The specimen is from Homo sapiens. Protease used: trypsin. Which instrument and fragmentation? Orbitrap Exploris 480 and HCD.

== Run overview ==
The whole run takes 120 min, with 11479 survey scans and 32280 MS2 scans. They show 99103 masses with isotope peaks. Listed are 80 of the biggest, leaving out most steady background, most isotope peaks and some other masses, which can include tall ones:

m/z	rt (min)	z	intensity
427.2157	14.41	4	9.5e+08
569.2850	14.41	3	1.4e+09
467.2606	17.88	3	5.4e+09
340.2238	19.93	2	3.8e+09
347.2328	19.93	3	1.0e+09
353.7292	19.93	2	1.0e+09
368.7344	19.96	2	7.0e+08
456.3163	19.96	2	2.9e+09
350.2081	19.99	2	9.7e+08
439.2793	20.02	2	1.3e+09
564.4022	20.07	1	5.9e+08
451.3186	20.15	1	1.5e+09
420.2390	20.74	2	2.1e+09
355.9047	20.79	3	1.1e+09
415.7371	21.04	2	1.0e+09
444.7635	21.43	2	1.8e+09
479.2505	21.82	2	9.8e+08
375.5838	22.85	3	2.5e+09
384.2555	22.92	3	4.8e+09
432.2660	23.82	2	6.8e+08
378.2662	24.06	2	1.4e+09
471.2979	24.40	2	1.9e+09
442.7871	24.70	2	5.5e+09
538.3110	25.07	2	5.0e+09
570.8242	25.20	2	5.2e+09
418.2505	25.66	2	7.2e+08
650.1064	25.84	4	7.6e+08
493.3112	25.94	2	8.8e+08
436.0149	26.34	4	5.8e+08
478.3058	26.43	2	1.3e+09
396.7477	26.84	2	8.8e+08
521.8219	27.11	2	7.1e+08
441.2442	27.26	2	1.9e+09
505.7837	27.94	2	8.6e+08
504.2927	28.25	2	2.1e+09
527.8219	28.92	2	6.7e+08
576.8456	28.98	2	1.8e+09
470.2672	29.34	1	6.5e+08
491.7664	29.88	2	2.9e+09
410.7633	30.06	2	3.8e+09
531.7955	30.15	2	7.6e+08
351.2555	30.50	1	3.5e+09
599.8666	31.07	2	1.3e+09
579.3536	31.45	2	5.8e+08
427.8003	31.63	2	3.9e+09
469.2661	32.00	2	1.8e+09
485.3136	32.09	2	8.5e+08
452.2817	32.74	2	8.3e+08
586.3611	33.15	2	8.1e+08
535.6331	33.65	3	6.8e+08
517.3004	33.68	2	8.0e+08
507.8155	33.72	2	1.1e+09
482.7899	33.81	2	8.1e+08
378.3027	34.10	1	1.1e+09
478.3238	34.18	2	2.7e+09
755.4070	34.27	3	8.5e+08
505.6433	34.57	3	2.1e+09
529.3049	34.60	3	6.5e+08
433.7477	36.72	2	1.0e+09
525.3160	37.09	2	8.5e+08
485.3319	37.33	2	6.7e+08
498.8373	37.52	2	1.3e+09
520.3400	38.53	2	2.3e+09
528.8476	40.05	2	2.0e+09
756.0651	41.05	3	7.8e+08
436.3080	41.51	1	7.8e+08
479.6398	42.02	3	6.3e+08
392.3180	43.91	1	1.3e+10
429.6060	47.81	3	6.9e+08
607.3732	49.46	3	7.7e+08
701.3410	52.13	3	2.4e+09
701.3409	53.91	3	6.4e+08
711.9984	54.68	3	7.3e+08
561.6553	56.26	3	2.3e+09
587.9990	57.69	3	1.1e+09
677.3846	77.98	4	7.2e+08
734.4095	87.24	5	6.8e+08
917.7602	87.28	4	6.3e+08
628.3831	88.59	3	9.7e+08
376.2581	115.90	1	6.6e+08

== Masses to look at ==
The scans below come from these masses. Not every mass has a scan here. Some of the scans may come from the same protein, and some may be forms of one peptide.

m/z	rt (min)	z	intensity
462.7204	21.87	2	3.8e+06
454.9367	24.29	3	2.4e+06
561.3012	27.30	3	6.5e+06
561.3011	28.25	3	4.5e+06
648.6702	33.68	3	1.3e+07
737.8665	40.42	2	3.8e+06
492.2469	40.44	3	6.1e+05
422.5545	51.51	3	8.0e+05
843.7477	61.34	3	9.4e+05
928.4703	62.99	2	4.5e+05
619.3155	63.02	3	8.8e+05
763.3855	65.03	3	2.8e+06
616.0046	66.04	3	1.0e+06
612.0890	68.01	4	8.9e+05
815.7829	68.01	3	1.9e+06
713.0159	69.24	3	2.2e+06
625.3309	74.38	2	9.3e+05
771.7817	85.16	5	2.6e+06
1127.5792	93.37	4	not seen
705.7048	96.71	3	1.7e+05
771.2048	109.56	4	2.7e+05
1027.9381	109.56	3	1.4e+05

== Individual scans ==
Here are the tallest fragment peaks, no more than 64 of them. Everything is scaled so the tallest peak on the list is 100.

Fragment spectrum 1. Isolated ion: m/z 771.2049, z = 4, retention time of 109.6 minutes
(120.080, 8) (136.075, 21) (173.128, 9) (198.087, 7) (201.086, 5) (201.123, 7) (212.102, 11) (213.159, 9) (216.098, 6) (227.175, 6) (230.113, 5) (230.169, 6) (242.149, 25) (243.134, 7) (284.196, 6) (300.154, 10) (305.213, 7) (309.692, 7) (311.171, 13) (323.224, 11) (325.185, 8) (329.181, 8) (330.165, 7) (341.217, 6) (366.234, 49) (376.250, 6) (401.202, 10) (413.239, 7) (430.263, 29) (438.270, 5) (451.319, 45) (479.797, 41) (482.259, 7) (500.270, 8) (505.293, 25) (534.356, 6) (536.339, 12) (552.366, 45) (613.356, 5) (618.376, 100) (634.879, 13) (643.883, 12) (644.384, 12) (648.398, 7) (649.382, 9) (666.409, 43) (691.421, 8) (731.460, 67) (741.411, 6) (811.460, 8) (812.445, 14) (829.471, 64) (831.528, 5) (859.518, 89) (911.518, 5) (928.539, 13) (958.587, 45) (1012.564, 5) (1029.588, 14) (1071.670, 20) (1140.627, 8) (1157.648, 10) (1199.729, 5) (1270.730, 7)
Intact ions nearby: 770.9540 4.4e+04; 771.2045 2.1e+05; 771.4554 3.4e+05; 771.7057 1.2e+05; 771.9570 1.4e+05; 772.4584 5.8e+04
Best hit: [TMTpro]-AELLQVLQSLEAVLIQTVYNTK[TMTpro]
Confidence: 99%
Alternative assignments: none close
From: Basement membrane-specific heparan sulfate proteoglycan core protein (HSPG2, P98160)
Annotation:
(120.080, 8) [?] (136.075, 21) [immonium Y] (173.128, 9) [internal SL-CO] (198.087, 7) [internal QS-H2O] (201.086, 5) [internal EA] (201.123, 7) [internal SL] (212.102, 11) [internal QT-H2O] (213.159, 9) [internal VL] (216.098, 6) [internal QS] (227.175, 6) [internal LL] (230.113, 5) [internal QT] (230.169, 6) [?] (242.149, 25) [internal LQ] (243.134, 7) [internal EL] (284.196, 6) [internal AVL] (300.154, 10) [internal EAV] (305.213, 7) [tag ion] (309.692, 7) [?] (311.171, 13) [internal LQS-H2O] (323.224, 11) [?] (325.185, 8) [?] (329.181, 8) [internal LQS] (330.165, 7) [internal SLE] (341.217, 6) [internal LQV] (366.234, 49) [?] (376.250, 6) [b1] (401.202, 10) [internal SLEA] (413.239, 7) [internal LEAV] (430.263, 29) [?] (438.270, 5) [?] (451.319, 45) [y1] (479.797, 41) [?] (482.259, 7) [?] (500.270, 8) [?] (505.293, 25) [b2] (534.356, 6) [y2-H2O] (536.339, 12) [?] (552.366, 45) [y2] (613.356, 5) [?] (618.376, 100) [b3] (634.879, 13) [?] (643.883, 12) [?] (644.384, 12) [?] (648.398, 7) [y3-H2O] (649.382, 9) [y3-NH3] (666.409, 43) [y3] (691.421, 8) [?] (731.460, 67) [b4] (741.411, 6) [?] (811.460, 8) [y4-H2O] (812.445, 14) [y4-NH3] (829.471, 64) [y4] (831.528, 5) [a5] (859.518, 89) [b5] (911.518, 5) [y5-NH3] (928.539, 13) [y5] (958.587, 45) [b6] (1012.564, 5) [y6-NH3] (1029.588, 14) [y6] (1071.670, 20) [b7] (1140.627, 8) [y7-NH3] (1157.648, 10) [y7] (1199.729, 5) [b8] (1270.730, 7) [y8]

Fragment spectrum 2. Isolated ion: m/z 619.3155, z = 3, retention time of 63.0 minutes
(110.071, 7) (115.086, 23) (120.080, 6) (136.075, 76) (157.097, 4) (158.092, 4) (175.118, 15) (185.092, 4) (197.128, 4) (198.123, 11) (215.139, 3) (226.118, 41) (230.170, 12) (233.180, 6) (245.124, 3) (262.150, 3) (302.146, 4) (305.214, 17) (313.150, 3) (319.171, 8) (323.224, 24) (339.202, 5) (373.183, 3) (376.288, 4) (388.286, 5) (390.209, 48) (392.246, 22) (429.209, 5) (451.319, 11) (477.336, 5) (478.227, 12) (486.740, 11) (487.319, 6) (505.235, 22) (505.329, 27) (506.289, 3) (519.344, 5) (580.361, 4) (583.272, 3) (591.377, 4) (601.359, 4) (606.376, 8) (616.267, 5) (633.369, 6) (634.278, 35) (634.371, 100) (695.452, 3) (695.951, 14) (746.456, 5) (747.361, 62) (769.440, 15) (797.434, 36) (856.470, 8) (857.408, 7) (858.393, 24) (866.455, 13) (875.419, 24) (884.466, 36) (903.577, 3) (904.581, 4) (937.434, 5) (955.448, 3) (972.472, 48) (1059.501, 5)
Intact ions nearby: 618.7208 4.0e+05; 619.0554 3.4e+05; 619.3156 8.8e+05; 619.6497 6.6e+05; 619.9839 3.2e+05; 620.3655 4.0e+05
Best hit: [TMTpro]-SIEYSPQLEDAGSR
Confidence: 99%
Alternative assignments: none close
From: Basement membrane-specific heparan sulfate proteoglycan core protein (HSPG2, P98160)
Annotation:
(110.071, 7) [?] (115.086, 23) [?] (120.080, 6) [?] (136.075, 76) [immonium Y] (157.097, 4) [internal SP-CO] (158.092, 4) [y1-NH3] (175.118, 15) [y1] (185.092, 4) [internal SP] (197.128, 4) [?] (198.123, 11) [internal PQ-CO] (215.139, 3) [?] (226.118, 41) [internal PQ] (230.170, 12) [?] (233.180, 6) [?] (245.124, 3) [y2-NH3] (262.150, 3) [y2] (302.146, 4) [y3-NH3] (305.214, 17) [tag ion] (313.150, 3) [internal SPQ] (319.171, 8) [y3] (323.224, 24) [?] (339.202, 5) [internal PQL] (373.183, 3) [y4-NH3] (376.288, 4) [?] (388.286, 5) [?] (390.209, 48) [y4] (392.246, 22) [b1] (429.209, 5) [y8-H2O^2] (451.319, 11) [?] (477.336, 5) [a2] (478.227, 12) [y9-NH3^2] (486.740, 11) [y9^2] (487.319, 6) [b2-H2O] (505.235, 22) [y5] (505.329, 27) [b2] (506.289, 3) [?] (519.344, 5) [?] (580.361, 4) [?] (583.272, 3) [internal PQLED] (591.377, 4) [?] (601.359, 4) [?] (606.376, 8) [a3] (616.267, 5) [y6-H2O] (633.369, 6) [?] (634.278, 35) [y6] (634.371, 100) [b3] (695.452, 3) [?] (695.951, 14) [?] (746.456, 5) [?] (747.361, 62) [y7] (769.440, 15) [a4] (797.434, 36) [b4] (856.470, 8) [a5] (857.408, 7) [y8-H2O] (858.393, 24) [y8-NH3] (866.455, 13) [b5-H2O] (875.419, 24) [y8] (884.466, 36) [b5] (903.577, 3) [?] (904.581, 4) [?] (937.434, 5) [?] (955.448, 3) [y9-NH3] (972.472, 48) [y9] (1059.501, 5) [y10]

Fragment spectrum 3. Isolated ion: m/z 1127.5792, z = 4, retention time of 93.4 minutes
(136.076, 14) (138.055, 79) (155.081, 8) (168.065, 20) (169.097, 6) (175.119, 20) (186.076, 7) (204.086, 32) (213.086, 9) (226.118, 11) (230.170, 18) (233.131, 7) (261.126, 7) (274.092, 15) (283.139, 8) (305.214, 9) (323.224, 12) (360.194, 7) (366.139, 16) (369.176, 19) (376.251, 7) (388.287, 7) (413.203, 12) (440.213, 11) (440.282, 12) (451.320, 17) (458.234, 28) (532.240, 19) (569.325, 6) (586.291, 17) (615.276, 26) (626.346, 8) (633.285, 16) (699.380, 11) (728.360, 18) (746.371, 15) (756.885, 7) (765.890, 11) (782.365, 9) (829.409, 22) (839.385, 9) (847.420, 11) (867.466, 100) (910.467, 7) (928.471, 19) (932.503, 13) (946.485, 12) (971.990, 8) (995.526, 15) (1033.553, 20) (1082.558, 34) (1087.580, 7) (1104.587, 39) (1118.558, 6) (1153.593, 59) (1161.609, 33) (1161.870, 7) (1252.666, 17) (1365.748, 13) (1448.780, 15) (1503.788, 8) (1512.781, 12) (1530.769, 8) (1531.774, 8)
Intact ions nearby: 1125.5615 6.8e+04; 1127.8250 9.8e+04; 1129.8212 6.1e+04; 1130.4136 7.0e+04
Best hit: [TMTpro]-YTLSYTAGPQGSPLSDPDVQITGNNIM[Oxidation]LVASQPALQGPER picked at isotope +1
Confidence: 80%
Alternative assignments: something unlisted (prob. 20%)
From: Basement membrane-specific heparan sulfate proteoglycan core protein (HSPG2, P98160), if the peptide is right
Annotation:
(136.076, 14) [immonium Y] (138.055, 79) [?] (155.081, 8) [internal GP] (168.065, 20) [?] (169.097, 6) [internal PA] (175.119, 20) [y1] (186.076, 7) [?] (204.086, 32) [?] (213.086, 9) [internal DP] (226.118, 11) [internal PQ] (230.170, 18) [?] (233.131, 7) [internal IM[Oxidation]-CO] (261.126, 7) [internal IM[Oxidation]] (274.092, 15) [?] (283.139, 8) [internal GPQ] (305.214, 9) [tag ion] (323.224, 12) [?] (360.194, 7) [internal M[Oxidation]LV] (366.139, 16) [?] (369.176, 19) [?] (376.251, 7) [?] (388.287, 7) [?] (413.203, 12) [internal PLSD] (440.213, 11) [internal PDVQ] (440.282, 12) [a1] (451.320, 17) [?] (458.234, 28) [y4] (532.240, 19) [?] (569.325, 6) [b2] (586.291, 17) [y5] (615.276, 26) [?] (626.346, 8) [?] (633.285, 16) [?] (699.380, 11) [y6] (728.360, 18) [?] (746.371, 15) [?] (756.885, 7) [?] (765.890, 11) [?] (782.365, 9) [?] (829.409, 22) [?] (839.385, 9) [?] (847.420, 11) [?] (867.466, 100) [y8] (910.467, 7) [?] (928.471, 19) [?] (932.503, 13) [b5] (946.485, 12) [?] (971.990, 8) [?] (995.526, 15) [y9] (1033.553, 20) [b6] (1082.558, 34) [y10] (1087.580, 7) [?] (1104.587, 39) [b7] (1118.558, 6) [?] (1153.593, 59) [y11] (1161.609, 33) [b8] (1161.870, 7) [?] (1252.666, 17) [y12] (1365.748, 13) [y13] (1448.780, 15) [y14-CH4SO] (1503.788, 8) [?] (1512.781, 12) [y14] (1530.769, 8) [b12] (1531.774, 8) [b12 M+1]

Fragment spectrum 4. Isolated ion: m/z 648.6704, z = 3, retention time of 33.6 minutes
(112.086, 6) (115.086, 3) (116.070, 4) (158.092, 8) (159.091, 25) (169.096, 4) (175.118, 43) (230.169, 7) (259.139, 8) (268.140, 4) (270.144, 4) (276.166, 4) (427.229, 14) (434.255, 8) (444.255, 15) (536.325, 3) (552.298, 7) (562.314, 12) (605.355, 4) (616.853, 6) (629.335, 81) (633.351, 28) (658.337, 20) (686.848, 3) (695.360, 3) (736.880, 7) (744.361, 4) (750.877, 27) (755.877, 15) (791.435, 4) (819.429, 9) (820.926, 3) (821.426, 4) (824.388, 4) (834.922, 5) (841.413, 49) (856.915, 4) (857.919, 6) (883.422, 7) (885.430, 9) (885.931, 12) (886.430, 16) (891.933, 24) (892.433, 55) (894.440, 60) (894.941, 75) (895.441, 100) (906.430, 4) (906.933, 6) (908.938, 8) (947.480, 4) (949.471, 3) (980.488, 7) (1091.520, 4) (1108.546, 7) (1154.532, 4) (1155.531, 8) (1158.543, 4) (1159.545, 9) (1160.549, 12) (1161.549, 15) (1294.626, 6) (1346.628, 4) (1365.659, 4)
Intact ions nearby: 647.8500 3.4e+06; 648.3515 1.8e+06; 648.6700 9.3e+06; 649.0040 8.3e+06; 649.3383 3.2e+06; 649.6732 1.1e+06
Best hit: [TMTpro]-EQAWQRPDGQPATR
Confidence: 99%
Alternative assignments: none close
From: Basement membrane-specific heparan sulfate proteoglycan core protein (HSPG2, P98160)
Annotation:
(112.086, 6) [immonium R-NH3] (115.086, 3) [?] (116.070, 4) [?] (158.092, 8) [y1-NH3] (159.091, 25) [immonium W] (169.096, 4) [internal PA] (175.118, 43) [y1] (230.169, 7) [?] (259.139, 8) [y2-NH3] (268.140, 4) [?] (270.144, 4) [internal PAT] (276.166, 4) [y2] (427.229, 14) [y4-NH3] (434.255, 8) [b1] (444.255, 15) [y4] (536.325, 3) [?] (552.298, 7) [b6^2] (562.314, 12) [b2] (605.355, 4) [a3] (616.853, 6) [?] (629.335, 81) [y6] (633.351, 28) [b3] (658.337, 20) [b8^2] (686.848, 3) [b9^2] (695.360, 3) [?] (736.880, 7) [?] (744.361, 4) [y7] (750.877, 27) [b10^2] (755.877, 15) [y13^2] (791.435, 4) [a4] (819.429, 9) [b4] (820.926, 3) [?] (821.426, 4) [?] (824.388, 4) [y8-NH3] (834.922, 5) [b12^2] (841.413, 49) [y8] (856.915, 4) [?] (857.919, 6) [?] (883.422, 7) [?] (885.430, 9) [?] (885.931, 12) [?] (886.430, 16) [?] (891.933, 24) [?] (892.433, 55) [?] (894.440, 60) [?] (894.941, 75) [?] (895.441, 100) [?] (906.430, 4) [?] (906.933, 6) [?] (908.938, 8) [?] (947.480, 4) [b5] (949.471, 3) [?] (980.488, 7) [y9-NH3] (1091.520, 4) [?] (1108.546, 7) [y10-NH3] (1154.532, 4) [?] (1155.531, 8) [?] (1158.543, 4) [?] (1159.545, 9) [?] (1160.549, 12) [?] (1161.549, 15) [?] (1294.626, 6) [y11-NH3] (1346.628, 4) [?] (1365.659, 4) [y12-NH3]

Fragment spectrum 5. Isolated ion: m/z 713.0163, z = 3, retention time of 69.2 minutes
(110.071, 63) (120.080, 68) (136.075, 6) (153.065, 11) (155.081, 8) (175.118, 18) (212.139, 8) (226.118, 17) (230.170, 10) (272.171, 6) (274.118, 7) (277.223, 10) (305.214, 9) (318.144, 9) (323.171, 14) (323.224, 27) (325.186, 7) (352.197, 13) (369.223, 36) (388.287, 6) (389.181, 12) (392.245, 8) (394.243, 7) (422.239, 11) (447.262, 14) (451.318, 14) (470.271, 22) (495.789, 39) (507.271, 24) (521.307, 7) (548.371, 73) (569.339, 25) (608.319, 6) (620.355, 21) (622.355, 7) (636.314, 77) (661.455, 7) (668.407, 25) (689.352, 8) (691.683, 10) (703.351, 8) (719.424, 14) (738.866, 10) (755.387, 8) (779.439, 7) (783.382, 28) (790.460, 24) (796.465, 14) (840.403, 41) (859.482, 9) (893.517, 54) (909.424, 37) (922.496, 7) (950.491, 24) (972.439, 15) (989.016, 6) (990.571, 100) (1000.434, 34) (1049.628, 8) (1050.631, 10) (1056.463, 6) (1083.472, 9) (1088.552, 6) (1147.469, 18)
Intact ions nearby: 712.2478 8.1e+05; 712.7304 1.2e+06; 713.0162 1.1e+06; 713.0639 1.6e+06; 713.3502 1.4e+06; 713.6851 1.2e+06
Best hit: [TMTpro]-SDEFGC[Carbamidomethyl]M[Oxidation]PPQVVTPPR
Confidence: 99%
Alternative assignments: none close
From: Basement membrane-specific heparan sulfate proteoglycan core protein (HSPG2, P98160)
Annotation:
(110.071, 63) [?] (120.080, 68) [immonium F] (136.075, 6) [?] (153.065, 11) [?] (155.081, 8) [?] (175.118, 18) [y1] (212.139, 8) [?] (226.118, 17) [internal PQ] (230.170, 10) [?] (272.171, 6) [y2] (274.118, 7) [?] (277.223, 10) [?] (305.214, 9) [tag ion] (318.144, 9) [?] (323.171, 14) [internal PPQ] (323.224, 27) [?] (325.186, 7) [internal PQV] (352.197, 13) [y3-NH3] (369.223, 36) [y3] (388.287, 6) [?] (389.181, 12) [?] (392.245, 8) [b1] (394.243, 7) [?] (422.239, 11) [internal PPQV] (447.262, 14) [y8^2] (451.318, 14) [?] (470.271, 22) [y4] (495.789, 39) [y9^2] (507.271, 24) [b2] (521.307, 7) [internal PPQVV] (548.371, 73) [?] (569.339, 25) [y5] (608.319, 6) [a3] (620.355, 21) [?] (622.355, 7) [internal PPQVVT] (636.314, 77) [b3] (661.455, 7) [?] (668.407, 25) [y6] (689.352, 8) [?] (691.683, 10) [prec-CH4SO^3] (703.351, 8) [?] (719.424, 14) [?] (738.866, 10) [?] (755.387, 8) [a4] (779.439, 7) [y7-NH3] (783.382, 28) [b4] (790.460, 24) [?] (796.465, 14) [y7] (840.403, 41) [b5] (859.482, 9) [?] (893.517, 54) [y8] (909.424, 37) [?] (922.496, 7) [?] (950.491, 24) [?] (972.439, 15) [a6] (989.016, 6) [?] (990.571, 100) [y9] (1000.434, 34) [b6] (1049.628, 8) [?] (1050.631, 10) [?] (1056.463, 6) [?] (1083.472, 9) [b7-CH4SO] (1088.552, 6) [?] (1147.469, 18) [b7]

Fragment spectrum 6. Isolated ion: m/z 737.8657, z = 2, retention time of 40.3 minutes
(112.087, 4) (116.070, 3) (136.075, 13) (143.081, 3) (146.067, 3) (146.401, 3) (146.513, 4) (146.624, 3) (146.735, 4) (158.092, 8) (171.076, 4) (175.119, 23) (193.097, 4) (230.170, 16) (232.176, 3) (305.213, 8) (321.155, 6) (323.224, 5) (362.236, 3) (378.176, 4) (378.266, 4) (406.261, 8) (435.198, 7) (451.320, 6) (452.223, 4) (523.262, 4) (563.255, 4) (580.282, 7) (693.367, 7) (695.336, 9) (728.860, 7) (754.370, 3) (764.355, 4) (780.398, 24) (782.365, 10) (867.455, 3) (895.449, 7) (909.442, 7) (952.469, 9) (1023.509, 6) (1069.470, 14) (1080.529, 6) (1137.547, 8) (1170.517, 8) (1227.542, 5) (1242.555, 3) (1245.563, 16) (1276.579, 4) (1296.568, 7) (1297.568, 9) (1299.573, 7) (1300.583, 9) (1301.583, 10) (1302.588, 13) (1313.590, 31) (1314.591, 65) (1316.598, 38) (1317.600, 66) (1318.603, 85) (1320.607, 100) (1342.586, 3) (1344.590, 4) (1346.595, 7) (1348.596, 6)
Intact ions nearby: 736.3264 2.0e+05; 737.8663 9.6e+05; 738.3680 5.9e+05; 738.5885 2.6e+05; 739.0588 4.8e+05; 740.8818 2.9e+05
Best hit: [TMTpro]-TC[Carbamidomethyl]ESLGAGGYR
Confidence: 99%
Alternative assignments: none close
From: Basement membrane-specific heparan sulfate proteoglycan core protein (HSPG2, P98160)
Annotation:
(112.087, 4) [immonium R-NH3] (116.070, 3) [?] (136.075, 13) [immonium Y] (143.081, 3) [?] (146.067, 3) [?] (146.401, 3) [?] (146.513, 4) [?] (146.624, 3) [?] (146.735, 4) [?] (158.092, 8) [y1-NH3] (171.076, 4) [?] (175.119, 23) [y1] (193.097, 4) [?] (230.170, 16) [?] (232.176, 3) [?] (305.213, 8) [tag ion] (321.155, 6) [y2-NH3] (323.224, 5) [?] (362.236, 3) [?] (378.176, 4) [y3-NH3] (378.266, 4) [a1] (406.261, 8) [b1] (435.198, 7) [y4-NH3] (451.320, 6) [?] (452.223, 4) [y4] (523.262, 4) [y5] (563.255, 4) [y6-NH3] (580.282, 7) [y6] (693.367, 7) [y7] (695.336, 9) [b3] (728.860, 7) [prec-H2O^2] (754.370, 3) [a4] (764.355, 4) [b4-H2O] (780.398, 24) [y8] (782.365, 10) [b4] (867.455, 3) [a5] (895.449, 7) [b5] (909.442, 7) [y9] (952.469, 9) [b6] (1023.509, 6) [b7] (1069.470, 14) [y10] (1080.529, 6) [b8] (1137.547, 8) [b9] (1170.517, 8) [?] (1227.542, 5) [?] (1242.555, 3) [?] (1245.563, 16) [?] (1276.579, 4) [?] (1296.568, 7) [?] (1297.568, 9) [?] (1299.573, 7) [?] (1300.583, 9) [?] (1301.583, 10) [?] (1302.588, 13) [?] (1313.590, 31) [?] (1314.591, 65) [?] (1316.598, 38) [?] (1317.600, 66) [?] (1318.603, 85) [?] (1320.607, 100) [?] (1342.586, 3) [?] (1344.590, 4) [?] (1346.595, 7) [?] (1348.596, 6) [?]

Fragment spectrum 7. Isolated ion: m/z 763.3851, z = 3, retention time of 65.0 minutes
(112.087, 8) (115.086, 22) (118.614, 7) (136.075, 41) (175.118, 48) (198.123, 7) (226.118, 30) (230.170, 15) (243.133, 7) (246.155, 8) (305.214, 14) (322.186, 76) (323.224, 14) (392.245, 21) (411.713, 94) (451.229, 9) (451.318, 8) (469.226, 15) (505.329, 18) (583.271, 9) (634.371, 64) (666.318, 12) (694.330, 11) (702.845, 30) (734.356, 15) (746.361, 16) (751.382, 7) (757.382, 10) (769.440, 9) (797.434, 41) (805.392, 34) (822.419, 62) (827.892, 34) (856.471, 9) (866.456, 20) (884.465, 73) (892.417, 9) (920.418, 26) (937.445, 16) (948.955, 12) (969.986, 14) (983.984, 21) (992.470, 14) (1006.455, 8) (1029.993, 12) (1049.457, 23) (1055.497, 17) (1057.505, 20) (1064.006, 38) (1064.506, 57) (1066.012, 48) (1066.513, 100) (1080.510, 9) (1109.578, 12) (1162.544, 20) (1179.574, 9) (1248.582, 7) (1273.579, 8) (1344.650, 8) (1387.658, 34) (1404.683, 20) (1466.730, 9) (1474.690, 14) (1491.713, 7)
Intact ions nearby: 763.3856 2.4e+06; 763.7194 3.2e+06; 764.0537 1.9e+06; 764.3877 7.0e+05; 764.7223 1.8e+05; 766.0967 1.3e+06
Against scan 2, the neutral mass is about 432.21 Da heavier. Recurring here: that scan's b1, b2, b3, b4, b5 and y1. Moved by the same mass: that scan's y3 to 751.382 (y6 here), y4 to 822.419 (y7 here), y5 to 937.445 (y8 here), y7 to 1179.574 (y10 here), y9 to 1404.683 (y12 here).
Best hit: [TMTpro]-SIEYSPQLEDAGSREFR
Confidence: 99%
Alternative assignments: none close
From: Basement membrane-specific heparan sulfate proteoglycan core protein (HSPG2, P98160)
Annotation:
(112.087, 8) [immonium R-NH3] (115.086, 22) [?] (118.614, 7) [?] (136.075, 41) [immonium Y] (175.118, 48) [y1] (198.123, 7) [?] (226.118, 30) [y3^2] (230.170, 15) [?] (243.133, 7) [internal IE] (246.155, 8) [?] (305.214, 14) [tag ion] (322.186, 76) [y2] (323.224, 14) [?] (392.245, 21) [b1] (411.713, 94) [y7^2] (451.229, 9) [y3] (451.318, 8) [?] (469.226, 15) [y8^2] (505.329, 18) [b2] (583.271, 9) [internal PQLED] (634.371, 64) [b3] (666.318, 12) [?] (694.330, 11) [y12-NH3^2] (702.845, 30) [y12^2] (734.356, 15) [y6-NH3] (746.361, 16) [y13^2] (751.382, 7) [y6] (757.382, 10) [prec-H2O^3] (769.440, 9) [a4] (797.434, 41) [b4] (805.392, 34) [y7-NH3] (822.419, 62) [y7] (827.892, 34) [y14^2] (856.471, 9) [a5] (866.456, 20) [b5-H2O] (884.465, 73) [b5] (892.417, 9) [y15^2] (920.418, 26) [y8-NH3] (937.445, 16) [y8] (948.955, 12) [y16^2] (969.986, 14) [?] (983.984, 21) [b15^2] (992.470, 14) [?] (1006.455, 8) [?] (1029.993, 12) [?] (1049.457, 23) [y9-NH3] (1055.497, 17) [?] (1057.505, 20) [?] (1064.006, 38) [?] (1064.506, 57) [?] (1066.012, 48) [?] (1066.513, 100) [?] (1080.510, 9) [?] (1109.578, 12) [b7] (1162.544, 20) [y10-NH3] (1179.574, 9) [y10] (1248.582, 7) [?] (1273.579, 8) [?] (1344.650, 8) [?] (1387.658, 34) [y12-NH3] (1404.683, 20) [y12] (1466.730, 9) [b10] (1474.690, 14) [y13-NH3] (1491.713, 7) [y13]

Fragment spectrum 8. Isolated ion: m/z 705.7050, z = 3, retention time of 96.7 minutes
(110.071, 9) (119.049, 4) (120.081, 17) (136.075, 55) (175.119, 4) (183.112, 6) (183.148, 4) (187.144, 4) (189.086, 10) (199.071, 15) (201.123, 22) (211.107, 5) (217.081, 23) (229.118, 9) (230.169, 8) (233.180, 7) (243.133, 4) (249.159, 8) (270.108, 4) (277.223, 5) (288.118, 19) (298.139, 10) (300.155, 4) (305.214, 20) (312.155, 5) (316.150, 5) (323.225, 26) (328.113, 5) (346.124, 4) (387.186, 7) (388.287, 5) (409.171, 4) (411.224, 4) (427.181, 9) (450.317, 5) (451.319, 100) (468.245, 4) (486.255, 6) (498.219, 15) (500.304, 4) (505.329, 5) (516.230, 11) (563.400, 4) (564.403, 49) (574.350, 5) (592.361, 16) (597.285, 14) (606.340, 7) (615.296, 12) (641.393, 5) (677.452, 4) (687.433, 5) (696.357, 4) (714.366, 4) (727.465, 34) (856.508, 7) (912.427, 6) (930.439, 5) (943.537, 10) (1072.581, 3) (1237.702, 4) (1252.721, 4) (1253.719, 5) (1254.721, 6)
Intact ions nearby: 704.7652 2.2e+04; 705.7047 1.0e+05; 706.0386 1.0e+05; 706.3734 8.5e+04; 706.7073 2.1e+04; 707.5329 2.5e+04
Best hit: EVSEAVVDTLESEYLK[TMTpro]
Confidence: 99%
Alternative assignments: none close
From: Basement membrane-specific heparan sulfate proteoglycan core protein (HSPG2, P98160)
Annotation:
(110.071, 9) [?] (119.049, 4) [?] (120.081, 17) [?] (136.075, 55) [immonium Y] (175.119, 4) [?] (183.112, 6) [?] (183.148, 4) [?] (187.144, 4) [?] (189.086, 10) [internal SE-CO] (199.071, 15) [internal SE-H2O] (201.123, 22) [a2] (211.107, 5) [b2-H2O] (217.081, 23) [internal SE] (229.118, 9) [b2] (230.169, 8) [?] (233.180, 7) [?] (243.133, 4) [internal LE] (249.159, 8) [?] (270.108, 4) [internal SEA-H2O] (277.223, 5) [?] (288.118, 19) [internal SEA] (298.139, 10) [b3-H2O] (300.155, 4) [internal EAV] (305.214, 20) [tag ion] (312.155, 5) [?] (316.150, 5) [b3] (323.225, 26) [?] (328.113, 5) [internal ESE-H2O] (346.124, 4) [internal ESE] (387.186, 7) [internal VSEA] (388.287, 5) [?] (409.171, 4) [?] (411.224, 4) [?] (427.181, 9) [b4-H2O] (450.317, 5) [?] (451.319, 100) [y1] (468.245, 4) [?] (486.255, 6) [?] (498.219, 15) [b5-H2O] (500.304, 4) [?] (505.329, 5) [?] (516.230, 11) [b5] (563.400, 4) [?] (564.403, 49) [y2] (574.350, 5) [?] (592.361, 16) [?] (597.285, 14) [b6-H2O] (606.340, 7) [?] (615.296, 12) [b6] (641.393, 5) [?] (677.452, 4) [?] (687.433, 5) [?] (696.357, 4) [b7-H2O] (714.366, 4) [b7] (727.465, 34) [y3] (856.508, 7) [y4] (912.427, 6) [b9-H2O] (930.439, 5) [b9] (943.537, 10) [y5] (1072.581, 3) [y6] (1237.702, 4) [?] (1252.721, 4) [?] (1253.719, 5) [?] (1254.721, 6) [?]

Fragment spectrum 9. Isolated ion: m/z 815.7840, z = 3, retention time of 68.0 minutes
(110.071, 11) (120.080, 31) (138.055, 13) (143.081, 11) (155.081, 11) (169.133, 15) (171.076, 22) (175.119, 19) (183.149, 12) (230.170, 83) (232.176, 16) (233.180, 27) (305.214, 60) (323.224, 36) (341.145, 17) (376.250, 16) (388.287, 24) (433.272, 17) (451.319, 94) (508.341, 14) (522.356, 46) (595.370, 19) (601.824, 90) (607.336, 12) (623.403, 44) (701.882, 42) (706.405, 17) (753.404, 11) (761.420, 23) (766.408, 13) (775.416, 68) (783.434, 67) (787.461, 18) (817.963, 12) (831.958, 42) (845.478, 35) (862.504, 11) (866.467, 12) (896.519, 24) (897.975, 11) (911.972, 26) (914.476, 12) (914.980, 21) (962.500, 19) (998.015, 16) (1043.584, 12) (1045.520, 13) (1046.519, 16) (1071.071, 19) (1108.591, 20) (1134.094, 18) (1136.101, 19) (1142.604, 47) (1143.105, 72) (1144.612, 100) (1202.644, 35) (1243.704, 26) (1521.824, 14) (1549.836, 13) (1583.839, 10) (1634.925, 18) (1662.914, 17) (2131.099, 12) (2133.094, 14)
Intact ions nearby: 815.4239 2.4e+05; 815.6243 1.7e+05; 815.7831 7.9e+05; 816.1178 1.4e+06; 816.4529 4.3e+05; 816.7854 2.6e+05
Best hit: [TMTpro]-SQSVRPGADVTFIC[Carbamidomethyl]TAK[TMTpro]
Confidence: 99%
Alternative assignments: none close
From: Basement membrane-specific heparan sulfate proteoglycan core protein (HSPG2, P98160)
Annotation:
(110.071, 11) [?] (120.080, 31) [immonium F] (138.055, 13) [?] (143.081, 11) [?] (155.081, 11) [internal PG] (169.133, 15) [?] (171.076, 22) [?] (175.119, 19) [?] (183.149, 12) [?] (230.170, 83) [?] (232.176, 16) [?] (233.180, 27) [?] (305.214, 60) [tag ion] (323.224, 36) [?] (341.145, 17) [internal PGAD] (376.250, 16) [?] (388.287, 24) [?] (433.272, 17) [?] (451.319, 94) [y1] (508.341, 14) [?] (522.356, 46) [y2] (595.370, 19) [?] (601.824, 90) [b9^2] (607.336, 12) [b3] (623.403, 44) [y3] (701.882, 42) [b11^2] (706.405, 17) [b4] (753.404, 11) [?] (761.420, 23) [?] (766.408, 13) [y4-NH3] (775.416, 68) [b12^2] (783.434, 67) [y4] (787.461, 18) [?] (817.963, 12) [?] (831.958, 42) [b13^2] (845.478, 35) [b5-NH3] (862.504, 11) [b5] (866.467, 12) [?] (896.519, 24) [y5] (897.975, 11) [?] (911.972, 26) [b14^2] (914.476, 12) [?] (914.980, 21) [?] (962.500, 19) [b15^2] (998.015, 16) [b16^2] (1043.584, 12) [y6] (1045.520, 13) [?] (1046.519, 16) [?] (1071.071, 19) [?] (1108.591, 20) [?] (1134.094, 18) [?] (1136.101, 19) [?] (1142.604, 47) [?] (1143.105, 72) [?] (1144.612, 100) [?] (1202.644, 35) [b9] (1243.704, 26) [y8] (1521.824, 14) [a12] (1549.836, 13) [b12] (1583.839, 10) [y12] (1634.925, 18) [a13] (1662.914, 17) [b13] (2131.099, 12) [?] (2133.094, 14) [?]

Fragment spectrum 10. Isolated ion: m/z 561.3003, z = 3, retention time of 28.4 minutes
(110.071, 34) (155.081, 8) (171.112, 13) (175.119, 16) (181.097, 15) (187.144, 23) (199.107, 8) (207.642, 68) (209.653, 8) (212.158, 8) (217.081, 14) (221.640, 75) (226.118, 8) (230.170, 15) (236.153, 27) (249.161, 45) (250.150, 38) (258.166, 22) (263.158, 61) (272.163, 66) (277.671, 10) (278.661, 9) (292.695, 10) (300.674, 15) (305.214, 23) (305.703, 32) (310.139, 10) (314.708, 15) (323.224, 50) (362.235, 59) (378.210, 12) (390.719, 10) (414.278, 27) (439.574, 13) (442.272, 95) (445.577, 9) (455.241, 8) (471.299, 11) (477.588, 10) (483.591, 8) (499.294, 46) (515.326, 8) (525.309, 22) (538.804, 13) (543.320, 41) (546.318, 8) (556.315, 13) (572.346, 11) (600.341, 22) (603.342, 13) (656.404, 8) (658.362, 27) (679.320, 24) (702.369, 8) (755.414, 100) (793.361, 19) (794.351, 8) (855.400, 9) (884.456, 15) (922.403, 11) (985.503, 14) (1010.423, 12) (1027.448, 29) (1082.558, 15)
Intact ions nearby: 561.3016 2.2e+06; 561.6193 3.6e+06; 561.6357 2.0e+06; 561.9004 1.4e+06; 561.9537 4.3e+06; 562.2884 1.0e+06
Best hit: [TMTpro]-GHTPTQ[Deamidated]PGALNQR
Confidence: 99%
Alternative assignments: none close
From: Basement membrane-specific heparan sulfate proteoglycan core protein (HSPG2, P98160)
Annotation:
(110.071, 34) [immonium H] (155.081, 8) [?] (171.112, 13) [?] (175.119, 16) [y1] (181.097, 15) [?] (187.144, 23) [?] (199.107, 8) [?] (207.642, 68) [?] (209.653, 8) [?] (212.158, 8) [?] (217.081, 14) [?] (221.640, 75) [?] (226.118, 8) [internal PGA] (230.170, 15) [?] (236.153, 27) [?] (249.161, 45) [?] (250.150, 38) [b2^2] (258.166, 22) [?] (263.158, 61) [?] (272.163, 66) [?] (277.671, 10) [?] (278.661, 9) [?] (292.695, 10) [?] (300.674, 15) [b3^2] (305.214, 23) [tag ion] (305.703, 32) [?] (310.139, 10) [?] (314.708, 15) [?] (323.224, 50) [?] (362.235, 59) [b1] (378.210, 12) [y7^2] (390.719, 10) [b5-H2O^2] (414.278, 27) [?] (439.574, 13) [?] (442.272, 95) [?] (445.577, 9) [?] (455.241, 8) [b6-H2O^2] (471.299, 11) [a2] (477.588, 10) [?] (483.591, 8) [?] (499.294, 46) [b2] (515.326, 8) [?] (525.309, 22) [?] (538.804, 13) [?] (543.320, 41) [?] (546.318, 8) [?] (556.315, 13) [?] (572.346, 11) [a3] (600.341, 22) [b3] (603.342, 13) [?] (656.404, 8) [?] (658.362, 27) [y6] (679.320, 24) [?] (702.369, 8) [?] (755.414, 100) [y7] (793.361, 19) [?] (794.351, 8) [?] (855.400, 9) [?] (884.456, 15) [y8] (922.403, 11) [?] (985.503, 14) [y9] (1010.423, 12) [?] (1027.448, 29) [?] (1082.558, 15) [y10]

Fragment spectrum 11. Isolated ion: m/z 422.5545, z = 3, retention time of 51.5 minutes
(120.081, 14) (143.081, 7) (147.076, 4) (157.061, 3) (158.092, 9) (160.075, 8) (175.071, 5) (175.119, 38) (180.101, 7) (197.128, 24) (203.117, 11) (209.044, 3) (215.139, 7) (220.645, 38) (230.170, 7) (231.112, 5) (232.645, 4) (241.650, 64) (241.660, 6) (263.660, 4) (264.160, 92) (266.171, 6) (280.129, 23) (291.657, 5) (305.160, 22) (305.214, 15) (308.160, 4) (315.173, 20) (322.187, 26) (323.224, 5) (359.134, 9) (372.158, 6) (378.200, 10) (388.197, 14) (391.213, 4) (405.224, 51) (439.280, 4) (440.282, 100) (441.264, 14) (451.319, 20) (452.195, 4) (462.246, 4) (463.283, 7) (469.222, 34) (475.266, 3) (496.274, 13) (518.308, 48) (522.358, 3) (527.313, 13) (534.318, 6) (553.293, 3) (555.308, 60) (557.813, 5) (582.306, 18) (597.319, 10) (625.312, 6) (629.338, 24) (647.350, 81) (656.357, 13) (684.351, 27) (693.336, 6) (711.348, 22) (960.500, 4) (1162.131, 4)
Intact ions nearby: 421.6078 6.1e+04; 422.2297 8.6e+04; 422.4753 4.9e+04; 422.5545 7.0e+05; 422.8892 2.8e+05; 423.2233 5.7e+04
Best hit: [TMTpro]-SYEIM[Oxidation]FR
Confidence: 99%
Alternative assignments: none close
From: Basement membrane-specific heparan sulfate proteoglycan core protein (HSPG2, P98160)
Annotation:
(120.081, 14) [immonium F] (143.081, 7) [?] (147.076, 4) [?] (157.061, 3) [?] (158.092, 9) [y1-NH3] (160.075, 8) [?] (175.071, 5) [?] (175.119, 38) [y1] (180.101, 7) [?] (197.128, 24) [?] (203.117, 11) [?] (209.044, 3) [?] (215.139, 7) [?] (220.645, 38) [?] (230.170, 7) [?] (231.112, 5) [?] (232.645, 4) [?] (241.650, 64) [?] (241.660, 6) [?] (263.660, 4) [?] (264.160, 92) [?] (266.171, 6) [?] (280.129, 23) [?] (291.657, 5) [y4^2] (305.160, 22) [y2-NH3] (305.214, 15) [tag ion] (308.160, 4) [?] (315.173, 20) [?] (322.187, 26) [y2] (323.224, 5) [?] (359.134, 9) [?] (372.158, 6) [?] (378.200, 10) [?] (388.197, 14) [?] (391.213, 4) [?] (405.224, 51) [y3-CH4SO] (439.280, 4) [?] (440.282, 100) [?] (441.264, 14) [?] (451.319, 20) [?] (452.195, 4) [y3-NH3] (462.246, 4) [?] (463.283, 7) [?] (469.222, 34) [y3] (475.266, 3) [?] (496.274, 13) [?] (518.308, 48) [y4-CH4SO] (522.358, 3) [?] (527.313, 13) [a2] (534.318, 6) [?] (553.293, 3) [?] (555.308, 60) [b2] (557.813, 5) [?] (582.306, 18) [y4] (597.319, 10) [?] (625.312, 6) [?] (629.338, 24) [?] (647.350, 81) [y5-CH4SO] (656.357, 13) [a3] (684.351, 27) [b3] (693.336, 6) [y5-H2O] (711.348, 22) [y5] (960.500, 4) [?] (1162.131, 4) [?]

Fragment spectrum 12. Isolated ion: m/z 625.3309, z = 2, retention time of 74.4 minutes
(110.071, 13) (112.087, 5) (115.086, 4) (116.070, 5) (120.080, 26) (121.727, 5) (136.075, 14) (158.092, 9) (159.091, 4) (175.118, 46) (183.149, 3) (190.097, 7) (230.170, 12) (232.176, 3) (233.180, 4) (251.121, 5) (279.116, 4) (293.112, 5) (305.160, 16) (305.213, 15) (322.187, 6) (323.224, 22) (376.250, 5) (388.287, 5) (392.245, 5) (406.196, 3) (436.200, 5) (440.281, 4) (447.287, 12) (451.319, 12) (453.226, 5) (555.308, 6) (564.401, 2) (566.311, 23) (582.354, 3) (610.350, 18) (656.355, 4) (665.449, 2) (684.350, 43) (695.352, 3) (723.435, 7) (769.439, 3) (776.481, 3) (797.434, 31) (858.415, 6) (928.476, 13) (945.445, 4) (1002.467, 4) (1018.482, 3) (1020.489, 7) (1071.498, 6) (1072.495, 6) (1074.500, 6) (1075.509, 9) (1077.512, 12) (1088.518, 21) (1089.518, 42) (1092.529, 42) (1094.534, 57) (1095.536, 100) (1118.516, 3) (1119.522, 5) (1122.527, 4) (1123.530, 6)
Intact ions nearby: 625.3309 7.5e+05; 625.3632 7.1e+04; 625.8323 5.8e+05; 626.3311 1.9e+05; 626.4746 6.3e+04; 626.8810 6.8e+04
Relative to scan 11, this peptide measures about 15.99 Da lighter. The peaks in common include that scan's b2, b3, y1 and y2. Shifted by that mass: that scan's y3 to 453.226, y4 to 566.311, y5 to 695.352.
Best hit: [TMTpro]-SYEIMFR
Confidence: 99%
Alternative assignments: none close
From: Basement membrane-specific heparan sulfate proteoglycan core protein (HSPG2, P98160)
Annotation:
(110.071, 13) [?] (112.087, 5) [immonium R-NH3] (115.086, 4) [?] (116.070, 5) [?] (120.080, 26) [immonium F] (121.727, 5) [?] (136.075, 14) [immonium Y] (158.092, 9) [y1-NH3] (159.091, 4) [?] (175.118, 46) [y1] (183.149, 3) [?] (190.097, 7) [?] (230.170, 12) [?] (232.176, 3) [?] (233.180, 4) [?] (251.121, 5) [?] (279.116, 4) [?] (293.112, 5) [?] (305.160, 16) [y2-NH3] (305.213, 15) [tag ion] (322.187, 6) [y2] (323.224, 22) [?] (376.250, 5) [?] (388.287, 5) [?] (392.245, 5) [b1] (406.196, 3) [internal YEI] (436.200, 5) [y3-NH3] (440.281, 4) [?] (447.287, 12) [?] (451.319, 12) [?] (453.226, 5) [y3] (555.308, 6) [b2] (564.401, 2) [?] (566.311, 23) [y4] (582.354, 3) [?] (610.350, 18) [?] (656.355, 4) [a3] (665.449, 2) [?] (684.350, 43) [b3] (695.352, 3) [y5] (723.435, 7) [?] (769.439, 3) [a4] (776.481, 3) [?] (797.434, 31) [b4] (858.415, 6) [y6] (928.476, 13) [b5] (945.445, 4) [?] (1002.467, 4) [?] (1018.482, 3) [?] (1020.489, 7) [?] (1071.498, 6) [?] (1072.495, 6) [?] (1074.500, 6) [?] (1075.509, 9) [?] (1077.512, 12) [?] (1088.518, 21) [?] (1089.518, 42) [?] (1092.529, 42) [?] (1094.534, 57) [?] (1095.536, 100) [?] (1118.516, 3) [?] (1119.522, 5) [?] (1122.527, 4) [?] (1123.530, 6) [?]

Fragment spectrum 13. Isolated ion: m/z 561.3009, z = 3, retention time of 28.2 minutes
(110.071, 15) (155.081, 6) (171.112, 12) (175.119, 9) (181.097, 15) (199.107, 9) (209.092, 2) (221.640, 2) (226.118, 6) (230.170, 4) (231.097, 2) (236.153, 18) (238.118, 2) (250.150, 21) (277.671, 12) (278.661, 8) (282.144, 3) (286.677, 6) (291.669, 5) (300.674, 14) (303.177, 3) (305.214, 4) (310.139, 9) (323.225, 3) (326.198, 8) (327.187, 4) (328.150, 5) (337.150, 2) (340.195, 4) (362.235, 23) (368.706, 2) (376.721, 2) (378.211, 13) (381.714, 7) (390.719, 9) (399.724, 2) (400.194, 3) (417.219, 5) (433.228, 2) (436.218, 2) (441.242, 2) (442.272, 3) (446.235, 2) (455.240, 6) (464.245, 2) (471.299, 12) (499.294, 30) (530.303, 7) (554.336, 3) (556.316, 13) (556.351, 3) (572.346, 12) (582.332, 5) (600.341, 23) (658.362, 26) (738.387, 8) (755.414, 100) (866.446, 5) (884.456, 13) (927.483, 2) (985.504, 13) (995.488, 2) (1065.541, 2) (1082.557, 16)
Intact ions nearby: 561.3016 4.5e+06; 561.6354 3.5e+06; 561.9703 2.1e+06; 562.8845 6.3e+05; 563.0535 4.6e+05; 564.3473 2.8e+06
The same precursor as scan 10 and at about the same time. The peaks in common include that scan's b3^2, y1, y6, y7, y7^2, y8, y9 and y10.
Best hit: [TMTpro]-GHTPTQ[Deamidated]PGALNQR
Confidence: 99%
Alternative assignments: none close
From: Basement membrane-specific heparan sulfate proteoglycan core protein (HSPG2, P98160)
Annotation:
(110.071, 15) [immonium H] (155.081, 6) [internal PG] (171.112, 12) [internal TP-CO] (175.119, 9) [y1] (181.097, 15) [internal TP-H2O] (199.107, 9) [internal TP] (209.092, 2) [?] (221.640, 2) [?] (226.118, 6) [internal PGA] (230.170, 4) [?] (231.097, 2) [internal TQ[Deamidated]] (236.153, 18) [?] (238.118, 2) [?] (250.150, 21) [b2^2] (277.671, 12) [?] (278.661, 8) [?] (282.144, 3) [?] (286.677, 6) [?] (291.669, 5) [b3-H2O^2] (300.674, 14) [b3^2] (303.177, 3) [y2] (305.214, 4) [tag ion] (310.139, 9) [internal PTQ[Deamidated]-H2O] (323.225, 3) [?] (326.198, 8) [?] (327.187, 4) [?] (328.150, 5) [internal PTQ[Deamidated]] (337.150, 2) [?] (340.195, 4) [b4-H2O^2] (362.235, 23) [b1] (368.706, 2) [?] (376.721, 2) [?] (378.211, 13) [y7^2] (381.714, 7) [?] (390.719, 9) [b5-H2O^2] (399.724, 2) [b5^2] (400.194, 3) [y3-NH3] (417.219, 5) [y3] (433.228, 2) [?] (436.218, 2) [?] (441.242, 2) [?] (442.272, 3) [?] (446.235, 2) [?] (455.240, 6) [b6-H2O^2] (464.245, 2) [b6^2] (471.299, 12) [a2] (499.294, 30) [b2] (530.303, 7) [y4] (554.336, 3) [?] (556.316, 13) [?] (556.351, 3) [?] (572.346, 12) [a3] (582.332, 5) [b3-H2O] (600.341, 23) [b3] (658.362, 26) [y6] (738.387, 8) [y7-NH3] (755.414, 100) [y7] (866.446, 5) [?] (884.456, 13) [y8] (927.483, 2) [b6] (985.504, 13) [y9] (995.488, 2) [?] (1065.541, 2) [?] (1082.557, 16) [y10]

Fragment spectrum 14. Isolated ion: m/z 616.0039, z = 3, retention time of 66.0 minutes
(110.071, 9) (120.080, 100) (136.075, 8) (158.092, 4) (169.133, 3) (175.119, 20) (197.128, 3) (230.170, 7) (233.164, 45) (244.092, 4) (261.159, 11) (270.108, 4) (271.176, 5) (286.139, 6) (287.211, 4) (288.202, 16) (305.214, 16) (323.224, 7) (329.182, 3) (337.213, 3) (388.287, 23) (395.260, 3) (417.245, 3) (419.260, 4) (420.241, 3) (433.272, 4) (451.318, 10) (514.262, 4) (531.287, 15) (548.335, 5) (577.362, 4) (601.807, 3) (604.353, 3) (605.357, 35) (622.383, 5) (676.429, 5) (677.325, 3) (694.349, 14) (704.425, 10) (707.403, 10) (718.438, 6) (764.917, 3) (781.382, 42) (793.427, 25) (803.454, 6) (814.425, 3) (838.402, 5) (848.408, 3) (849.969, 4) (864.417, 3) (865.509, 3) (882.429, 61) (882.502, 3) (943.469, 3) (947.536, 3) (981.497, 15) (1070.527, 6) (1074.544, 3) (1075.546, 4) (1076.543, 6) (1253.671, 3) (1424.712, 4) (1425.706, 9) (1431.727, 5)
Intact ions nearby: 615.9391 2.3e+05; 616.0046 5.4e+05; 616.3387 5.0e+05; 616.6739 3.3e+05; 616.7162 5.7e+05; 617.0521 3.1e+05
Best hit: FLGDK[TMTpro]VTSYGGELR
Confidence: 99%
Alternative assignments: none close
From: Basement membrane-specific heparan sulfate proteoglycan core protein (HSPG2, P98160)
Annotation:
(110.071, 9) [?] (120.080, 100) [immonium F] (136.075, 8) [immonium Y] (158.092, 4) [y1-NH3] (169.133, 3) [?] (175.119, 20) [y1] (197.128, 3) [?] (230.170, 7) [?] (233.164, 45) [a2] (244.092, 4) [internal GGE] (261.159, 11) [b2] (270.108, 4) [?] (271.176, 5) [y2-NH3] (286.139, 6) [internal LGD] (287.211, 4) [?] (288.202, 16) [y2] (305.214, 16) [tag ion] (323.224, 7) [?] (329.182, 3) [?] (337.213, 3) [?] (388.287, 23) [?] (395.260, 3) [?] (417.245, 3) [y3] (419.260, 4) [?] (420.241, 3) [?] (433.272, 4) [?] (451.318, 10) [?] (514.262, 4) [y5-NH3] (531.287, 15) [y5] (548.335, 5) [internal DK[TMTpro]] (577.362, 4) [?] (601.807, 3) [?] (604.353, 3) [?] (605.357, 35) [internal GDK[TMTpro]] (622.383, 5) [?] (676.429, 5) [?] (677.325, 3) [y6-NH3] (694.349, 14) [y6] (704.425, 10) [internal GDK[TMTpro]V] (707.403, 10) [y10^2] (718.438, 6) [internal LGDK[TMTpro]] (764.917, 3) [y11^2] (781.382, 42) [y7] (793.427, 25) [y12^2] (803.454, 6) [?] (814.425, 3) [?] (838.402, 5) [?] (848.408, 3) [?] (849.969, 4) [y13^2] (864.417, 3) [y8-H2O] (865.509, 3) [b5] (882.429, 61) [y8] (882.502, 3) [?] (943.469, 3) [?] (947.536, 3) [?] (981.497, 15) [y9] (1070.527, 6) [?] (1074.544, 3) [?] (1075.546, 4) [?] (1076.543, 6) [?] (1253.671, 3) [?] (1424.712, 4) [?] (1425.706, 9) [?] (1431.727, 5) [?]

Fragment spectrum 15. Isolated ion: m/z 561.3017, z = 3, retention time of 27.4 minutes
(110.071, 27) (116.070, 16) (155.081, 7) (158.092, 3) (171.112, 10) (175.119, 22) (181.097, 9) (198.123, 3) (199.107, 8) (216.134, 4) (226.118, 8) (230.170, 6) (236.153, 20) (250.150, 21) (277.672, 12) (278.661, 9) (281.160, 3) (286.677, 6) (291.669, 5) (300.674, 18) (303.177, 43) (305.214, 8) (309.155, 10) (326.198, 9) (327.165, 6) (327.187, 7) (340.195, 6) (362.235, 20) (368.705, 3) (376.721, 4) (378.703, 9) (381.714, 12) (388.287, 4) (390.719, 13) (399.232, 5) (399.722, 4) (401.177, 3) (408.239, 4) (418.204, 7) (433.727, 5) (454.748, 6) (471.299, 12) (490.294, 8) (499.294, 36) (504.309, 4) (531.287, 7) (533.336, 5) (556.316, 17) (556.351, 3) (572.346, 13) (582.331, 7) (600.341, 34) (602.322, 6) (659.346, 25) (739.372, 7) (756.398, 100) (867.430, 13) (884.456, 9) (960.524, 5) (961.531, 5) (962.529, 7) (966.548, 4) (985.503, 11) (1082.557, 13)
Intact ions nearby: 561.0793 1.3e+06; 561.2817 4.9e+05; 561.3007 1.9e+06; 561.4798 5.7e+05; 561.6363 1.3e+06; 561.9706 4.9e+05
The same precursor as scan 13. A modification may sit on another residue here, which would move the fragments between the two sites. The peaks in common include scan 13's b3, b3^2, b5^2, y1, y2, y8, y9 and y10.
Best hit: [TMTpro]-GHTPTQPGALN[Deamidated]QR
Confidence: 95%
Alternative assignments: none close
From: Basement membrane-specific heparan sulfate proteoglycan core protein (HSPG2, P98160)
Annotation:
(110.071, 27) [immonium H] (116.070, 16) [?] (155.081, 7) [internal PG] (158.092, 3) [y1-NH3] (171.112, 10) [internal TP-CO] (175.119, 22) [y1] (181.097, 9) [internal TP-H2O] (198.123, 3) [internal QP-CO] (199.107, 8) [internal TP] (216.134, 4) [?] (226.118, 8) [internal QP] (230.170, 6) [?] (236.153, 20) [?] (250.150, 21) [b2^2] (277.672, 12) [?] (278.661, 9) [?] (281.160, 3) [?] (286.677, 6) [?] (291.669, 5) [b3-H2O^2] (300.674, 18) [b3^2] (303.177, 43) [y2] (305.214, 8) [tag ion] (309.155, 10) [internal PTQ-H2O] (326.198, 9) [?] (327.165, 6) [internal PTQ] (327.187, 7) [?] (340.195, 6) [b4-H2O^2] (362.235, 20) [b1] (368.705, 3) [?] (376.721, 4) [?] (378.703, 9) [y7^2] (381.714, 12) [?] (388.287, 4) [?] (390.719, 13) [b5-H2O^2] (399.232, 5) [?] (399.722, 4) [b5^2] (401.177, 3) [y3-NH3] (408.239, 4) [?] (418.204, 7) [y3] (433.727, 5) [?] (454.748, 6) [b6-H2O^2] (471.299, 12) [a2] (490.294, 8) [?] (499.294, 36) [b2] (504.309, 4) [?] (531.287, 7) [y4] (533.336, 5) [?] (556.316, 17) [?] (556.351, 3) [?] (572.346, 13) [a3] (582.331, 7) [b3-H2O] (600.341, 34) [b3] (602.322, 6) [y5] (659.346, 25) [y6] (739.372, 7) [y7-NH3] (756.398, 100) [y7] (867.430, 13) [y8-NH3] (884.456, 9) [y8] (960.524, 5) [?] (961.531, 5) [?] (962.529, 7) [?] (966.548, 4) [?] (985.503, 11) [y9] (1082.557, 13) [y10]

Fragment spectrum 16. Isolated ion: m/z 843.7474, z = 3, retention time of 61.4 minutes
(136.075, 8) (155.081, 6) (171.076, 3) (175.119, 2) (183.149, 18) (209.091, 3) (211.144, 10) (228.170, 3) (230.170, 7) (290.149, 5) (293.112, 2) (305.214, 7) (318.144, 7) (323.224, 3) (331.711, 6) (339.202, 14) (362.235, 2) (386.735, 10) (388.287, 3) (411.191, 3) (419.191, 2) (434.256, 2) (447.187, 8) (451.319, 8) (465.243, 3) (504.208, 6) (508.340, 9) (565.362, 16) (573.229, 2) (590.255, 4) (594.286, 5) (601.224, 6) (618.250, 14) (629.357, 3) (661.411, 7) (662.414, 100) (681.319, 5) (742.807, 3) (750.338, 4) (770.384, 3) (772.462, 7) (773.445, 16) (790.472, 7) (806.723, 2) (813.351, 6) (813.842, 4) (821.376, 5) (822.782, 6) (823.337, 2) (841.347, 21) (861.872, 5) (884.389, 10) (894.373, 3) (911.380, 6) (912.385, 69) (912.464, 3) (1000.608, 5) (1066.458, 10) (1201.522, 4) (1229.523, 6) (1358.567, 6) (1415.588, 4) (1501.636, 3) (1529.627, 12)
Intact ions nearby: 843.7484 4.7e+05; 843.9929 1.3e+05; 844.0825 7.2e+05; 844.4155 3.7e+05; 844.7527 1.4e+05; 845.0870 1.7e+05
Best hit: [TMTpro]-C[Carbamidomethyl]ESC[Carbamidomethyl]APGYEGNPIQPGGK[TMTpro]
Confidence: 99%
Alternative assignments: none close
From: Basement membrane-specific heparan sulfate proteoglycan core protein (HSPG2, P98160)
Annotation:
(136.075, 8) [immonium Y] (155.081, 6) [internal PG] (171.076, 3) [?] (175.119, 2) [?] (183.149, 18) [internal PI-CO] (209.091, 3) [?] (211.144, 10) [internal PI] (228.170, 3) [?] (230.170, 7) [?] (290.149, 5) [?] (293.112, 2) [internal YE] (305.214, 7) [tag ion] (318.144, 7) [internal PGY] (323.224, 3) [?] (331.711, 6) [y4^2] (339.202, 14) [internal PIQ] (362.235, 2) [?] (386.735, 10) [?] (388.287, 3) [?] (411.191, 3) [?] (419.191, 2) [?] (434.256, 2) [?] (447.187, 8) [internal PGYE] (451.319, 8) [y1] (465.243, 3) [b1] (504.208, 6) [internal PGYEG] (508.340, 9) [y2] (565.362, 16) [y3] (573.229, 2) [?] (590.255, 4) [?] (594.286, 5) [b2] (601.224, 6) [?] (618.250, 14) [internal PGYEGN] (629.357, 3) [?] (661.411, 7) [?] (662.414, 100) [y4] (681.319, 5) [b3] (742.807, 3) [?] (750.338, 4) [?] (770.384, 3) [?] (772.462, 7) [?] (773.445, 16) [y5-NH3] (790.472, 7) [y5] (806.723, 2) [?] (813.351, 6) [a4] (813.842, 4) [?] (821.376, 5) [?] (822.782, 6) [?] (823.337, 2) [b4-H2O] (841.347, 21) [b4] (861.872, 5) [?] (884.389, 10) [a5] (894.373, 3) [b5-H2O] (911.380, 6) [?] (912.385, 69) [b5] (912.464, 3) [?] (1000.608, 5) [y7] (1066.458, 10) [b7] (1201.522, 4) [a8] (1229.523, 6) [b8] (1358.567, 6) [b9] (1415.588, 4) [b10] (1501.636, 3) [a11] (1529.627, 12) [b11]

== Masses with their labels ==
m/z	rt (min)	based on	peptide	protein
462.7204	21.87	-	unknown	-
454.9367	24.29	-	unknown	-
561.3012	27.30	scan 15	[TMTpro]-GHTPTQPGALN[Deamidated]QR	HSPG2
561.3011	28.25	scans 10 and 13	[TMTpro]-GHTPTQ[Deamidated]PGALNQR	HSPG2
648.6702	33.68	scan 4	[TMTpro]-EQAWQRPDGQPATR	HSPG2
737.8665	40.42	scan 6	[TMTpro]-TC[Carbamidomethyl]ESLGAGGYR	HSPG2
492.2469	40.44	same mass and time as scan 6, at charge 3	[TMTpro]-TC[Carbamidomethyl]ESLGAGGYR	HSPG2
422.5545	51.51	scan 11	[TMTpro]-SYEIM[Oxidation]FR	HSPG2
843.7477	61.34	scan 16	[TMTpro]-C[Carbamidomethyl]ESC[Carbamidomethyl]APGYEGNPIQPGGK[TMTpro]	HSPG2
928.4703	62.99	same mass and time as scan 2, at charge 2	[TMTpro]-SIEYSPQLEDAGSR	HSPG2
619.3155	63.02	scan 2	[TMTpro]-SIEYSPQLEDAGSR	HSPG2
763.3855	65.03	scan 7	[TMTpro]-SIEYSPQLEDAGSREFR	HSPG2
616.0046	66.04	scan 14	FLGDK[TMTpro]VTSYGGELR	HSPG2
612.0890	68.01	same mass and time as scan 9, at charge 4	[TMTpro]-SQSVRPGADVTFIC[Carbamidomethyl]TAK[TMTpro]	HSPG2
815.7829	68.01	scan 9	[TMTpro]-SQSVRPGADVTFIC[Carbamidomethyl]TAK[TMTpro]	HSPG2
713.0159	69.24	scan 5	[TMTpro]-SDEFGC[Carbamidomethyl]M[Oxidation]PPQVVTPPR	HSPG2
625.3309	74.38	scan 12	[TMTpro]-SYEIMFR	HSPG2
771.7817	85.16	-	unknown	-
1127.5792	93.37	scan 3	[TMTpro]-YTLSYTAGPQGSPLSDPDVQITGNNIM[Oxidation]LVASQPALQGPER picked at isotope +1 (uncertain)	HSPG2, if the peptide is right
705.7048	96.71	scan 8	EVSEAVVDTLESEYLK[TMTpro]	HSPG2
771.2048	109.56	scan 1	[TMTpro]-AELLQVLQSLEAVLIQTVYNTK[TMTpro]	HSPG2
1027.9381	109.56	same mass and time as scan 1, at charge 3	[TMTpro]-AELLQVLQSLEAVLIQTVYNTK[TMTpro]	HSPG2

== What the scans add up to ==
- Scans 1, 2, 4, 5, 6, 7, 8, 9, 10, 11, 12, 13, 14, 15 and 16: 12 peptides of Basement membrane-specific heparan sulfate proteoglycan core protein (HSPG2, P98160). These scans cover residues 93-125, 398-413, 648-660, 680-701, 851-868, 997-1010, 1061-1074, 1458-1464, 1627-1637 and 1780-1796 of its 4391 residues. Scan 3 may belong here too.